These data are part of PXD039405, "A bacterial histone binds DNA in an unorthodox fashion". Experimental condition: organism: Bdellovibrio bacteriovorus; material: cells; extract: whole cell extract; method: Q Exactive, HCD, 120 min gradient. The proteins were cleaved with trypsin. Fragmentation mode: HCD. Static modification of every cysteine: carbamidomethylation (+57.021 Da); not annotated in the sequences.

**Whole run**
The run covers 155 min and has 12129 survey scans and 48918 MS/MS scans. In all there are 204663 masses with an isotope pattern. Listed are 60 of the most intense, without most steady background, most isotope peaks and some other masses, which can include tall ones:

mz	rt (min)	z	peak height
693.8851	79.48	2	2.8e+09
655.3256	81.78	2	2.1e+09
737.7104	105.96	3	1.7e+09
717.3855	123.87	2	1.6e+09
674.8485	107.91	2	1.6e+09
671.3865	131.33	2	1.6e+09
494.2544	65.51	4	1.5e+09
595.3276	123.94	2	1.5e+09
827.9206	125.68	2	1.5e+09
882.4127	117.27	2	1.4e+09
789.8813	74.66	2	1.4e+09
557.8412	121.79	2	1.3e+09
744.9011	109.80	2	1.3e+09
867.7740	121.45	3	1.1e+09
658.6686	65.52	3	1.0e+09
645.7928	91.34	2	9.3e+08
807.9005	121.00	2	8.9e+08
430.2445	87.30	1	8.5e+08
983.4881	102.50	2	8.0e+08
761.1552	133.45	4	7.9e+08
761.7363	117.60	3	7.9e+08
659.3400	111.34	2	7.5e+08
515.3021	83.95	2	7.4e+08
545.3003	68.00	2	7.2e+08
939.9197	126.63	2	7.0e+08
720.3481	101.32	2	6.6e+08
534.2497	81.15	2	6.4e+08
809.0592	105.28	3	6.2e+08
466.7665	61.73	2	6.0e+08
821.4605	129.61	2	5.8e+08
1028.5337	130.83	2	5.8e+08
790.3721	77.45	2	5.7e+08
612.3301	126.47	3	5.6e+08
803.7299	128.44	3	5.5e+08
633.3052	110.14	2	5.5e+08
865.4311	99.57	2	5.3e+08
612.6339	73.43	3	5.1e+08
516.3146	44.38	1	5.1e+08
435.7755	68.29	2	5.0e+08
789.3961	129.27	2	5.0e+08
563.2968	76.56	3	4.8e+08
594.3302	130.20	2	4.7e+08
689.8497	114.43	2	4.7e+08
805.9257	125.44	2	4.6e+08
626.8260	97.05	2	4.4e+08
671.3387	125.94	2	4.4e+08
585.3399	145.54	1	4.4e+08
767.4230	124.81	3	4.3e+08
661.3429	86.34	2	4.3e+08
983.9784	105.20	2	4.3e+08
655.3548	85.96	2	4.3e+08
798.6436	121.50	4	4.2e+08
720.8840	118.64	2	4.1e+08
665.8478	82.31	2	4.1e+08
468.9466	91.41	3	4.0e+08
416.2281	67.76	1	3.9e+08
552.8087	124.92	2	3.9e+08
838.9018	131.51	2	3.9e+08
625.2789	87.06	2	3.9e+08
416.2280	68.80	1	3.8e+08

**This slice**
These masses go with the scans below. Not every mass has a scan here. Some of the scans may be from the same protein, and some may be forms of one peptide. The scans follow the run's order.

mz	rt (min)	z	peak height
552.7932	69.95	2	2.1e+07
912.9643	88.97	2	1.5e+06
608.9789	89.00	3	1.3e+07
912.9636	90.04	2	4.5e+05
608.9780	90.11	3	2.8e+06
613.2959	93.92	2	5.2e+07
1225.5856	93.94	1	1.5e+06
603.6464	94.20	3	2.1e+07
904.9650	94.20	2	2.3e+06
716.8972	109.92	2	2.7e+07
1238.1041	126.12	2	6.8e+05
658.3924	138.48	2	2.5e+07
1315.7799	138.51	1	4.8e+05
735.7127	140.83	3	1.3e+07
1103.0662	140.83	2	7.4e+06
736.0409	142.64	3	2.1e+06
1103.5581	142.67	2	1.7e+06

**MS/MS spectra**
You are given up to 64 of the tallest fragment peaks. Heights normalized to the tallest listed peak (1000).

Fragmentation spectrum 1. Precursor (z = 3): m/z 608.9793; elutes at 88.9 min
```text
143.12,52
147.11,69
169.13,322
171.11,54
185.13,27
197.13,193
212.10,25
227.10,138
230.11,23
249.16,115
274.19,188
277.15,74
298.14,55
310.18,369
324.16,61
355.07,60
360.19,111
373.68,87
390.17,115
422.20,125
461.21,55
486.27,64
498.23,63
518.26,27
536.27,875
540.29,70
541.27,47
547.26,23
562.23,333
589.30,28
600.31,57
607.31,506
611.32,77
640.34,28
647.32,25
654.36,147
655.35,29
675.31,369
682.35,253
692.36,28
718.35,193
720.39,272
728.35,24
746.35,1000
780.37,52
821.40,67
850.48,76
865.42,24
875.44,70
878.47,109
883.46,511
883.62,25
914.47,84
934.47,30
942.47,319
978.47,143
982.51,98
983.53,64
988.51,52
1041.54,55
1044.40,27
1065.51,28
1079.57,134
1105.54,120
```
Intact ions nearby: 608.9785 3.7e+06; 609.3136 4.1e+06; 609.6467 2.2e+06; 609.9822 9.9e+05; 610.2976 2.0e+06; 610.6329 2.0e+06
Annotated peaks: 147.11 [y1+ +K]; 310.18 [y2+ +Y]; 536.27 [y4+ +PE]; 607.31 [y5+ +A]; 720.39 [y6+ +L]; 883.46 [y7+ +Y]; 982.51 [y8+ +V]; 1079.57 [y9+ +P]; 540.29 [y9++]; 562.23 [b4+]; 675.31 [b5+ +I]; 746.35 [b6+ +A]; 373.68 [b6++]; 422.20 [b7++ +P]; 942.47 [b8+ +V]; 1105.54 [b9+ +Y]; 518.26 [y4-H2O+]; 589.30 [y5-H2O+]; 498.23 [b4-CH4SO+]; 611.32 [b5-CH4SO+]; 682.35 [b6-CH4SO+]; 878.47 [b8-CH4SO+]; 1041.54 [b9-CH4SO+]; 647.32 [a5+]; 718.35 [a6+]; 914.47 [a8+]; 169.13 [int. PV-CO]; 185.13 [int. IA]; 197.13 [int. PV]; 227.10 [int. PE]; 249.16 [int. YL-CO]; 277.15 [int. YL]; 298.14 [int. APE]; 360.19 [int. PVY]; 390.17 [int. PEY]
Possible peptides: {"M(+15.99)REEIAPVYLAPEYK": 0.99}
From: Acetyl-CoA acyltransferase (Bd1835, Q6MM13)

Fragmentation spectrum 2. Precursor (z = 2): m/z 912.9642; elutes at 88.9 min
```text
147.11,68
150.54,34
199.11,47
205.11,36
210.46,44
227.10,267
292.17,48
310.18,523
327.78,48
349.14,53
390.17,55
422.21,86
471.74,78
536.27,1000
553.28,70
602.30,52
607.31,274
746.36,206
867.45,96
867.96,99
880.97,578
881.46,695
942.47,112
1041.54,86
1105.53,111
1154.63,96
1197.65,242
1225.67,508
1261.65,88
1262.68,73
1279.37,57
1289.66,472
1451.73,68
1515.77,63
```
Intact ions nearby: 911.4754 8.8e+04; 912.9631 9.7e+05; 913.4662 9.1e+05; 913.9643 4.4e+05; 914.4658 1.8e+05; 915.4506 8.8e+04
The same neutral mass as scan 1, in a different charge state and at about the same time. Recurring here: scan 1's b6+, b7++, b8+, b9+, y1+, y2+, y4+ and y5+.
Annotated peaks: 147.11 [y1+ +K]; 310.18 [y2+ +Y]; 536.27 [y4+ +PE]; 607.31 [y5+ +A]; 746.36 [b6+]; 422.21 [b7++ +P]; 942.47 [b8+ +V]; 471.74 [b8++]; 1105.53 [b9+ +Y]; 553.28 [b9++]; 1289.66 [b11+ +LA]; 292.17 [y2-H2O+]; 1041.54 [b9-CH4SO+]; 880.97 [p-CH4SO++]; 199.11 [int. PE-CO]; 227.10 [int. PE]; 881.46 [p-CH4SO++ 13C]
Possible peptides: {"M(+15.99)REEIAPVYLAPEYK": 0.99}
From: Acetyl-CoA acyltransferase (Bd1835, Q6MM13)

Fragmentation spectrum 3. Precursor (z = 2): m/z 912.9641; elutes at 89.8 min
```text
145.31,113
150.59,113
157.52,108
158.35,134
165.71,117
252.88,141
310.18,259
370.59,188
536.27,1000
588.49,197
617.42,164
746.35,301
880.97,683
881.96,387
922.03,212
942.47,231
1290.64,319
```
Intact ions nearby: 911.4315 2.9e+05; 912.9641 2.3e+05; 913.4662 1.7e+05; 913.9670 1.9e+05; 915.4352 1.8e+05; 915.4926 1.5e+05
Same precursor as scan 2. Shared peaks include scan 2's b6+, b8+, y2+ and y4+.
Annotated peaks: 310.18 [y2+ +YK]; 536.27 [y4+ +PE]; 746.35 [b6+]; 942.47 [b8+ +PV]; 880.97 [p-CH4SO++]
Possible peptides: {"M(+15.99)REEIAPVYLAPEYK": 0.90}
From: Acetyl-CoA acyltransferase (Bd1835, Q6MM13)

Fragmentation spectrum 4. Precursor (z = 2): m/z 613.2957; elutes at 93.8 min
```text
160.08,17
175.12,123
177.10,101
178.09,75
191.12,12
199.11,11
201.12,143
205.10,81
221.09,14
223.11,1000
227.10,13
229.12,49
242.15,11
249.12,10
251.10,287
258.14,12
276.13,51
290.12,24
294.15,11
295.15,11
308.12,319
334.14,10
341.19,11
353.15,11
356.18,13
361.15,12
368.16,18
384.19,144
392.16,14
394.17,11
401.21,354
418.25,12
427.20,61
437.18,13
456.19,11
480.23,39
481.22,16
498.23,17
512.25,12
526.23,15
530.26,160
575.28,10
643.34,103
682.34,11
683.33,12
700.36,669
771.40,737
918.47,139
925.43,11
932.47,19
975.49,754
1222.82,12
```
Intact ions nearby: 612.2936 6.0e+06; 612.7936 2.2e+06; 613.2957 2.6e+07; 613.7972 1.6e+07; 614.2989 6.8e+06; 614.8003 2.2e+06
Annotated peaks: 175.12 [y1+ +R]; 401.21 [y3+ +PE]; 530.26 [y4+ +E]; 643.34 [y5+ +L]; 700.36 [y6+ +G]; 771.40 [y7+ +A]; 918.47 [y8+ +F]; 975.49 [y9+ +G]; 251.10 [b2+ +SY]; 308.12 [b3+ +G]; 526.23 [b5+ +FA]; 384.19 [y3-NH3+]; 512.25 [y4-H2O+]; 683.33 [y6-NH3+]; 290.12 [b3-H2O+]; 437.18 [b4-H2O+]; 223.11 [a2+]; 498.23 [a5+]; 177.10 [int. GF-CO]; 199.11 [int. EP-CO]; 205.10 [int. GF]; 221.09 [int. YG]; 227.10 [int. EP]; 242.15 [int. AGL]; 276.13 [int. GFA]; 368.16 [int. YGF]
Possible peptides: {"SYGFAGLEPER": 0.99}
From: Acetyl-CoA acyltransferase (Bd1835, Q6MM13)

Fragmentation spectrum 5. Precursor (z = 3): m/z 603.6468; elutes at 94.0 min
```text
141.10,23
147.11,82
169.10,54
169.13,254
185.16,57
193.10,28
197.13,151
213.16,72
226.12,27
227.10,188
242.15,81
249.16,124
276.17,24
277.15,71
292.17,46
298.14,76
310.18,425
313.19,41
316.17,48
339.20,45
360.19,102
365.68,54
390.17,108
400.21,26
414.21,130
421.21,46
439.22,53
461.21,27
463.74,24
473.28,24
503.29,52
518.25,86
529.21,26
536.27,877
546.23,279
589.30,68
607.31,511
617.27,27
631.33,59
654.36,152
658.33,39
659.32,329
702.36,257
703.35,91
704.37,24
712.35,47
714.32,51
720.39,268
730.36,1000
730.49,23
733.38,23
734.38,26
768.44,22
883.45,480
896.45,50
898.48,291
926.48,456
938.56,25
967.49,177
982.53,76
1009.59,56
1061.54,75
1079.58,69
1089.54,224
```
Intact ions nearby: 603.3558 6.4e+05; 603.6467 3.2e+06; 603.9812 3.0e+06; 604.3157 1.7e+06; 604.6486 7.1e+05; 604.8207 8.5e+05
Against scan 3, this peptide measures about 16.00 Da lighter. Recurring here: scan 3's y2+ and y4+. Moved by the same mass: scan 3's b6+ to 730.36, b8+ to 926.48.
Annotated peaks: 147.11 [y1+ +K]; 310.18 [y2+ +Y]; 439.22 [y3+ +E]; 536.27 [y4+ +P]; 607.31 [y5+ +A]; 720.39 [y6+ +L]; 883.45 [y7+ +Y]; 982.53 [y8+ +V]; 1079.58 [y9+ +P]; 546.23 [b4+]; 659.32 [b5+ +I]; 730.36 [b6+ +A]; 365.68 [b6++]; 414.21 [b7++ +P]; 926.48 [b8+ +V]; 463.74 [b8++]; 1089.54 [b9+ +Y]; 292.17 [y2-H2O+]; 421.21 [y3-H2O+]; 589.30 [y5-H2O+]; 529.21 [b4-NH3+]; 702.36 [a6+]; 898.48 [a8+]; 1061.54 [a9+]; 141.10 [int. AP-CO]; 169.10 [int. AP]; 169.13 [int. PV-CO]; 197.13 [int. PV]; 227.10 [int. PE]; 249.16 [int. YL-CO]; 277.15 [int. YL]; 298.14 [int. APE]; 360.19 [int. PVY]; 390.17 [int. PEY]; 473.28 [int. PVYL]
Possible peptides: {"MREEIAPVYLAPEYK": 0.99}
From: Acetyl-CoA acyltransferase (Bd1835, Q6MM13)

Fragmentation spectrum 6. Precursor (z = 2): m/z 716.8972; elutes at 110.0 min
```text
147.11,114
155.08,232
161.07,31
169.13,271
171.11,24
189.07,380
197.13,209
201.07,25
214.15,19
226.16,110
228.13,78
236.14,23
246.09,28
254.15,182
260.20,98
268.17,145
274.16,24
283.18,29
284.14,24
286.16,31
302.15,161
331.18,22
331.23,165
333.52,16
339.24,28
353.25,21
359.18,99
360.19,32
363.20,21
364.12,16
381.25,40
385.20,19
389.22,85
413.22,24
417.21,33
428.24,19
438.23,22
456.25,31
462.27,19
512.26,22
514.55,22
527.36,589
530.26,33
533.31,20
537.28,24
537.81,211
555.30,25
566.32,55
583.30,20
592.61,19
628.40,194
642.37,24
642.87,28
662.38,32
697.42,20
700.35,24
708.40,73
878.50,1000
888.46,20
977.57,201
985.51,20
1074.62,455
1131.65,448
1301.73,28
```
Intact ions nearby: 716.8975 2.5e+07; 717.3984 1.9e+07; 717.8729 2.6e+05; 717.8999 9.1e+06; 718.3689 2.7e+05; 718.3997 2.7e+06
Annotated peaks: 147.11 [y1+ +K]; 260.20 [y2+ +L]; 331.23 [y3+ +A]; 527.36 [y5+ +PV]; 628.40 [y6+ +T]; 878.50 [y8+ +YS]; 977.57 [y9+ +V]; 1074.62 [y10+ +P]; 537.81 [y10++]; 1131.65 [y11+ +G]; 566.32 [y11++]; 1301.73 [y13+ +GL]; 189.07 [b2+ +MG]; 302.15 [b3+ +L]; 359.18 [b4+ +G]; 555.30 [b6+ +PV]; 697.42 [y7-H2O+]; 642.37 [y13-H2O++]; 642.87 [y13-NH3++]; 284.14 [b3-H2O+]; 537.28 [b6-H2O+]; 700.35 [b7-H2O+]; 161.07 [a2+]; 274.16 [a3+]; 331.18 [a4+]; 155.08 [int. GP]; 169.13 [int. PV-CO]; 171.11 [int. GL]; 197.13 [int. PV]; 228.13 [int. GLG]; 254.15 [int. GPV]; 268.17 [int. LGP]; 360.19 [int. PVY]; 381.25 [int. PVAL]; 417.21 [int. GPVY]
Possible peptides: {"MGLGPVYSTPVALK": 0.99}
From: Acetyl-CoA acyltransferase (Bd1835, Q6MM13)

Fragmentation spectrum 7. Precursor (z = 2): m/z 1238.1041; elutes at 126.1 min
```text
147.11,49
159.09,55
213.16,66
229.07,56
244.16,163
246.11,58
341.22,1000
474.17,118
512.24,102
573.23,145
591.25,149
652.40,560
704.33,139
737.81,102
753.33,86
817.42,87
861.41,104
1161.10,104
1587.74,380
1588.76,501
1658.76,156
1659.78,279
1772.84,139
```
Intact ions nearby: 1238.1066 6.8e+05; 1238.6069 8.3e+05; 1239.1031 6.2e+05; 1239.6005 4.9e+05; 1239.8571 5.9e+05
Annotated peaks: 147.11 [y1+ +K]; 244.16 [y2+ +P]; 341.22 [y3+ +P]; 652.40 [y6+ +PTL]; 1587.74 [y15+]; 1658.76 [y16+ +A]; 246.11 [b3+ +SGT]; 591.25 [b6+ +MDV]; 704.33 [b7+ +I]; 817.42 [b8+ +L]; 474.17 [b5-H2O+]; 573.23 [b6-H2O+]; 213.16 [int. VI]; 1588.76 [y15+ 13C]
Possible peptides: {"SGTMDVILAGGTENMSQMPTLPPK": 0.90}
From: Acetyl-CoA acyltransferase (Bd1835, Q6MM13)

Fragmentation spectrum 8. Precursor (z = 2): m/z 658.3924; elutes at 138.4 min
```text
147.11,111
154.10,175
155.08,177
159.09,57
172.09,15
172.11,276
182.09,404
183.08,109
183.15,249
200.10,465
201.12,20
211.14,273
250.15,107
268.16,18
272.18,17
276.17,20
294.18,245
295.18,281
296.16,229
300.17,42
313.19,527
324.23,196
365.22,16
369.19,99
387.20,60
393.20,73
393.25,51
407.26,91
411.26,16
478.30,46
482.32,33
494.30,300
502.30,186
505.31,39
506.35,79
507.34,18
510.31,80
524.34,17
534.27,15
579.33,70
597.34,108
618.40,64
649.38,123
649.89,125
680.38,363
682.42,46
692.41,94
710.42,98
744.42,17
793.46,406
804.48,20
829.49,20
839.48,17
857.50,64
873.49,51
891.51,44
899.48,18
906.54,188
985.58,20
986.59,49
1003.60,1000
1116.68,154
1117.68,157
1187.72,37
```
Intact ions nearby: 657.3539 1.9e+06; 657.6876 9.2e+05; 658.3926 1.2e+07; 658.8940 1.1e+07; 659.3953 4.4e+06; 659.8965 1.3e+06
Annotated peaks: 147.11 [y1+ +K]; 294.18 [y2+ +F]; 407.26 [y3+ +L]; 494.30 [y4+ +S]; 680.38 [y5+ +W]; 793.46 [y6+ +L]; 906.54 [y7+ +L]; 1003.60 [y8+ +P]; 502.30 [y8++]; 1116.68 [y9+ +L]; 1187.72 [y10+ +A]; 200.10 [b2+ +QA]; 313.19 [b3+ +L]; 276.17 [y2-H2O+]; 985.58 [y8-H2O+]; 182.09 [b2-H2O+]; 183.08 [b2-NH3+]; 295.18 [b3-H2O+]; 296.16 [b3-NH3+]; 505.31 [b5-H2O+]; 618.40 [b6-H2O+]; 804.48 [b7-H2O+]; 891.51 [b8-H2O+]; 172.11 [a2+]; 649.38 [p-H2O++]; 183.15 [int. LP-CO]; 201.12 [int. SL]; 211.14 [int. LP]; 272.18 [int. LW-CO]; 300.17 [int. LW]; 324.23 [int. LPL]; 369.19 [int. LWS-H2O]; 387.20 [int. LWS]; 510.31 [int. PLLW]; 534.27 [int. WSLF]; 597.34 [int. PLLWS]; 710.42 [int. PLLWSL]; 159.09 [imm. W]; 649.89 [p-H2O++ 13C]; 1117.68 [y9+ 13C]
Possible peptides: {"QALPLLWSLFK": 0.99}
From: Acetyl-CoA acyltransferase (Bd1835, Q6MM13)

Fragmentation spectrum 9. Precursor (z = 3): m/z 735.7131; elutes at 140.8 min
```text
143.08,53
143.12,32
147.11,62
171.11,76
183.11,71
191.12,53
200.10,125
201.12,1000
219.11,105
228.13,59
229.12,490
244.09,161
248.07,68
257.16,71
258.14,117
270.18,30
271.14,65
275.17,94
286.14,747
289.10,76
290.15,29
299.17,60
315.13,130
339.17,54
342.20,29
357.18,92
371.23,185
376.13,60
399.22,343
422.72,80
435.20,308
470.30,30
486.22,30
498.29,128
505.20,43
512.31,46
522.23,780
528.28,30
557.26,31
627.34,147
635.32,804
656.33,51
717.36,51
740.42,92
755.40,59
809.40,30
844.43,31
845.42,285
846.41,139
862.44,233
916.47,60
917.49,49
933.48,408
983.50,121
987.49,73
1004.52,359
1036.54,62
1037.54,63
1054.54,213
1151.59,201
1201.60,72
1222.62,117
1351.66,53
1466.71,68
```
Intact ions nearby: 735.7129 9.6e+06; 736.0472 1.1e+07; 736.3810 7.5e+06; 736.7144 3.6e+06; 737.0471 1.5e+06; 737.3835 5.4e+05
Annotated peaks: 147.11 [y1+ +K]; 275.17 [y2+ +Q]; 435.20 [y3+ +C]; 522.23 [y4+ +S]; 635.32 [y5+ +L]; 862.44 [y7+ +QV]; 933.48 [y8+ +A]; 1004.52 [y9+ +A]; 1151.59 [y10+ +F]; 1222.62 [y11+ +A]; 1351.66 [y12+ +E]; 229.12 [b2+ +DI]; 286.14 [b3+ +G]; 399.22 [b4+ +L]; 498.29 [b5+ +V]; 627.34 [b6+ +E]; 740.42 [b7+ +L]; 983.50 [b9+ +NE]; 1054.54 [b10+ +A]; 1201.60 [b11+ +F]; 257.16 [y2-H2O+]; 505.20 [y4-NH3+]; 717.36 [y6-NH3+]; 844.43 [y7-H2O+]; 845.42 [y7-NH3+]; 422.72 [y7-H2O++]; 987.49 [y9-NH3+]; 1036.54 [b10-H2O+]; 201.12 [a2+]; 258.14 [a3+]; 371.23 [a4+]; 470.30 [a5+]; 143.08 [int. AA]; 143.12 [int. IG-CO]; 171.11 [int. IG]; 191.12 [int. AF-CO]; 200.10 [int. AQ]; 219.11 [int. AF]; 228.13 [int. LN]; 244.09 [int. NE]; 248.07 [int. SC]; 270.18 [int. GLV]; 271.14 [int. AAQ]; 289.10 [int. CQ]; 290.15 [int. AFA]; 299.17 [int. AQV]; 315.13 [int. NEA]; 339.17 [int. ELN-H2O]; 342.20 [int. LVE]; 357.18 [int. ELN]; 376.13 [int. SCQ]; 486.22 [int. ELNE]; 1037.54 [b10-H2O+ 13C]
Possible peptides: {"DIGLVELNEAFAAQVLSCQK": 0.99}
From: Acetyl-CoA acyltransferase (Bd1835, Q6MM13)

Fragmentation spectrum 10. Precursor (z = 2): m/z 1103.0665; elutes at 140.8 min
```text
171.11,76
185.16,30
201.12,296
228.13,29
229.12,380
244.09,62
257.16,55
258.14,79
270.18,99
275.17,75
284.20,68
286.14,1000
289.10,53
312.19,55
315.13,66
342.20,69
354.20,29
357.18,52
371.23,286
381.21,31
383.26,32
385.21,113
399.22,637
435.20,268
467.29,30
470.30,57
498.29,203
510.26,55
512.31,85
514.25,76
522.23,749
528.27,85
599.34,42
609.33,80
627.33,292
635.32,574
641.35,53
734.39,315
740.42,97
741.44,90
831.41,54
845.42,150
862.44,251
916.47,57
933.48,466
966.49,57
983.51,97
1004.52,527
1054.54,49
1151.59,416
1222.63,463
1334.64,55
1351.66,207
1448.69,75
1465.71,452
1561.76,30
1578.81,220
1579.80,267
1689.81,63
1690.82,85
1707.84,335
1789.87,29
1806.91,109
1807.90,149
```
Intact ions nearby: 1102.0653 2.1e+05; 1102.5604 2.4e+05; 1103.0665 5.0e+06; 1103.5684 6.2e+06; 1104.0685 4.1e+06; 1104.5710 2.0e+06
Same neutral mass as scan 9, in a different charge state and at about the same time. Recurring here: scan 9's y4+, y5+, y7+, y8+, y9+, y10+, y11+ and y12+.
Annotated peaks: 275.17 [y2+ +QK]; 435.20 [y3+ +C]; 522.23 [y4+ +S]; 635.32 [y5+ +L]; 734.39 [y6+ +V]; 862.44 [y7+ +Q]; 933.48 [y8+ +A]; 1004.52 [y9+ +A]; 1151.59 [y10+ +F]; 1222.63 [y11+ +A]; 1351.66 [y12+ +E]; 1465.71 [y13+ +N]; 1578.81 [y14+ +L]; 1707.84 [y15+ +E]; 1806.91 [y16+ +V]; 229.12 [b2+ +DI]; 286.14 [b3+ +G]; 399.22 [b4+ +L]; 498.29 [b5+ +V]; 627.33 [b6+ +E]; 740.42 [b7+ +L]; 983.51 [b9+ +NE]; 1054.54 [b10+ +A]; 257.16 [y2-H2O+]; 845.42 [y7-NH3+]; 1334.64 [y12-NH3+]; 1448.69 [y13-NH3+]; 1561.76 [y14-NH3+]; 1689.81 [y15-H2O+]; 1690.82 [y15-NH3+]; 1789.87 [y16-NH3+]; 381.21 [b4-H2O+]; 609.33 [b6-H2O+]; 201.12 [a2+]; 258.14 [a3+]; 371.23 [a4+]; 470.30 [a5+]; 171.11 [int. IG]; 228.13 [int. LN]; 244.09 [int. NE]; 270.18 [int. GLV]; 284.20 [int. IGL]; 289.10 [int. CQ]; 315.13 [int. NEA]; 342.20 [int. LVE]; 357.18 [int. ELN]; 383.26 [int. IGLV]; 1579.80 [y14+ 13C]
Possible peptides: {"DIGLVELNEAFAAQVLSCQK": 0.99}
From: Acetyl-CoA acyltransferase (Bd1835, Q6MM13)

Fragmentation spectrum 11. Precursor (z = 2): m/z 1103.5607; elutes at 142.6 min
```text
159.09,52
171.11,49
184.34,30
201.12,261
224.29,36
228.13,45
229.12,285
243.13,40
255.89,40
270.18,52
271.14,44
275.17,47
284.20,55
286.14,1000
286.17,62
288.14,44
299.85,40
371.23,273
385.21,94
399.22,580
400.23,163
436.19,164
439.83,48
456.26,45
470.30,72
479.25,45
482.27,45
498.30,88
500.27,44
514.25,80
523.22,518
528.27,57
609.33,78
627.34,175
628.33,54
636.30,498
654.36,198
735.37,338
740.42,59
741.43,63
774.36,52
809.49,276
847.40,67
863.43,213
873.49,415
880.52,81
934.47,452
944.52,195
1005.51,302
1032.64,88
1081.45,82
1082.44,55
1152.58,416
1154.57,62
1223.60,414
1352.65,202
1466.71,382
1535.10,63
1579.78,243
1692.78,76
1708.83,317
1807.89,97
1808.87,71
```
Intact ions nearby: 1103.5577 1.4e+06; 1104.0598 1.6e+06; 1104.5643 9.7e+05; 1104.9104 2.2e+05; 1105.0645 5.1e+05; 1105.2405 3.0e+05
Against scan 10, this peptide measures about 0.99 Da heavier. Recurring here: scan 10's b2+, b3+, b4+, b5+, b6+ and b7+. Moved by the same mass: scan 10's y3+ to 436.19, y4+ to 523.22, y5+ to 636.30, y6+ to 735.37, y7+ to 863.43.
Annotated peaks: 436.19 [y3+ +CQ(+0.98)K]; 523.22 [y4+ +S]; 636.30 [y5+ +L]; 735.37 [y6+ +V]; 863.43 [y7+ +Q]; 934.47 [y8+ +A]; 1005.51 [y9+ +A]; 1152.58 [y10+ +F]; 1223.60 [y11+ +A]; 1352.65 [y12+ +E]; 1466.71 [y13+ +N]; 1579.78 [y14+ +L]; 1708.83 [y15+ +E]; 1807.89 [y16+ +V]; 229.12 [b2+ +DI]; 286.14 [b3+ +G]; 399.22 [b4+ +L]; 498.30 [b5+ +V]; 627.34 [b6+ +E]; 740.42 [b7+ +L]; 609.33 [b6-H2O+]; 201.12 [a2+]; 371.23 [a4+]; 470.30 [a5+]; 171.11 [int. IG]; 228.13 [int. LN]; 243.13 [int. EL]; 270.18 [int. GLV]; 271.14 [int. AAQ]; 284.20 [int. IGL]
Possible peptides: {"DIGLVELNEAFAAQVLSCQ(+0.98)K": 0.99}
From: Acetyl-CoA acyltransferase (Bd1835, Q6MM13)

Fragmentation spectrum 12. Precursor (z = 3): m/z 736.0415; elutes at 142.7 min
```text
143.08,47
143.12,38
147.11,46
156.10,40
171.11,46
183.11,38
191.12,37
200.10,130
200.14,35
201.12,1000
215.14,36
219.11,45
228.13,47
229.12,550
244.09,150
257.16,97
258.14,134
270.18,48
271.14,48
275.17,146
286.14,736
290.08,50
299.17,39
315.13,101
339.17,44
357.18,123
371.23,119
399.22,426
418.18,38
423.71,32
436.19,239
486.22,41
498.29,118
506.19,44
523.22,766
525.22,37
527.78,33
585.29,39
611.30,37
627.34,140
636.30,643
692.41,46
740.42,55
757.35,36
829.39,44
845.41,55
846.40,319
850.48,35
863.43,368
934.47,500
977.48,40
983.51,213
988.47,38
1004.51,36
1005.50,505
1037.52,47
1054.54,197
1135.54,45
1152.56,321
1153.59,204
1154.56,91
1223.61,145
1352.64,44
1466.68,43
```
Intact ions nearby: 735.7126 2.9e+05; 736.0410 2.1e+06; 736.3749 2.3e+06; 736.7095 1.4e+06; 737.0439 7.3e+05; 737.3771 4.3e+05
The same neutral mass as scan 11, in a different charge state and at about the same time. The peaks in common include scan 11's y5+, y7+, y8+, y9+, y10+, y11+, y12+ and y13+.
Annotated peaks: 147.11 [y1+ +K]; 436.19 [y3+ +CQ(+0.98)]; 523.22 [y4+ +S]; 636.30 [y5+ +L]; 863.43 [y7+ +QV]; 934.47 [y8+ +A]; 1005.50 [y9+ +A]; 1152.56 [y10+ +F]; 1223.61 [y11+ +A]; 1352.64 [y12+ +E]; 1466.68 [y13+ +N]; 229.12 [b2+ +DI]; 286.14 [b3+ +G]; 399.22 [b4+ +L]; 498.29 [b5+ +V]; 627.34 [b6+ +E]; 740.42 [b7+ +L]; 983.51 [b9+ +NE]; 1054.54 [b10+ +A]; 418.18 [y3-H2O+]; 506.19 [y4-NH3+]; 845.41 [y7-H2O+]; 846.40 [y7-NH3+]; 988.47 [y9-NH3+]; 1135.54 [y10-NH3+]; 1037.52 [b10-NH3+]; 201.12 [a2+]; 258.14 [a3+]; 371.23 [a4+]; 143.08 [int. AA]; 143.12 [int. IG-CO]; 171.11 [int. IG]; 191.12 [int. AF-CO]; 200.10 [int. AQ]; 200.14 [int. LN-CO]; 219.11 [int. AF]; 228.13 [int. LN]; 244.09 [int. NE]; 270.18 [int. GLV]; 271.14 [int. AAQ]; 290.08 [int. CQ(+0.98)]; 299.17 [int. AQV]; 315.13 [int. NEA]; 339.17 [int. ELN-H2O]; 357.18 [int. ELN]; 486.22 [int. ELNE]
Possible peptides: {"DIGLVELNEAFAAQVLSCQ(+0.98)K": 0.95}
From: Acetyl-CoA acyltransferase (Bd1835, Q6MM13)

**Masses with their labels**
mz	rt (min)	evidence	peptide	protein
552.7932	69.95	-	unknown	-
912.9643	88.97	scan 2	M(+15.99)REEIAPVYLAPEYK	Acetyl-CoA acyltransferase (Q6MM13)
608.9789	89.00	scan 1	M(+15.99)REEIAPVYLAPEYK	Acetyl-CoA acyltransferase (Q6MM13)
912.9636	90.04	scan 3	M(+15.99)REEIAPVYLAPEYK	Acetyl-CoA acyltransferase (Q6MM13)
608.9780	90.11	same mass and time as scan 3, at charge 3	M(+15.99)REEIAPVYLAPEYK	Acetyl-CoA acyltransferase (Q6MM13)
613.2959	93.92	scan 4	SYGFAGLEPER	Acetyl-CoA acyltransferase (Q6MM13)
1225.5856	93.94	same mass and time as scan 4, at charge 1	SYGFAGLEPER	Acetyl-CoA acyltransferase (Q6MM13)
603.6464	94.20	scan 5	MREEIAPVYLAPEYK	Acetyl-CoA acyltransferase (Q6MM13)
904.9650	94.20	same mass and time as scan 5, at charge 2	MREEIAPVYLAPEYK	Acetyl-CoA acyltransferase (Q6MM13)
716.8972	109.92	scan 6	MGLGPVYSTPVALK	Acetyl-CoA acyltransferase (Q6MM13)
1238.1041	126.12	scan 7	SGTMDVILAGGTENMSQMPTLPPK	Acetyl-CoA acyltransferase (Q6MM13)
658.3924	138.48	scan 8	QALPLLWSLFK	Acetyl-CoA acyltransferase (Q6MM13)
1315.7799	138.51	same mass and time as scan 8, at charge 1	QALPLLWSLFK	Acetyl-CoA acyltransferase (Q6MM13)
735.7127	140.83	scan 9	DIGLVELNEAFAAQVLSCQK	Acetyl-CoA acyltransferase (Q6MM13)
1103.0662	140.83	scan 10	DIGLVELNEAFAAQVLSCQK	Acetyl-CoA acyltransferase (Q6MM13)
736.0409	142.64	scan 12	DIGLVELNEAFAAQVLSCQ(+0.98)K	Acetyl-CoA acyltransferase (Q6MM13)
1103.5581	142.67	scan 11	DIGLVELNEAFAAQVLSCQ(+0.98)K	Acetyl-CoA acyltransferase (Q6MM13)

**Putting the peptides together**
- Scans 1, 2, 3, 4, 5, 6, 7, 8, 9, 10, 11 and 12: 6 peptides of Acetyl-CoA acyltransferase (Bd1835, Q6MM13). These scans cover residues 107-130, 147-157, 232-246, 314-338 and 346-365 of its 447 residues.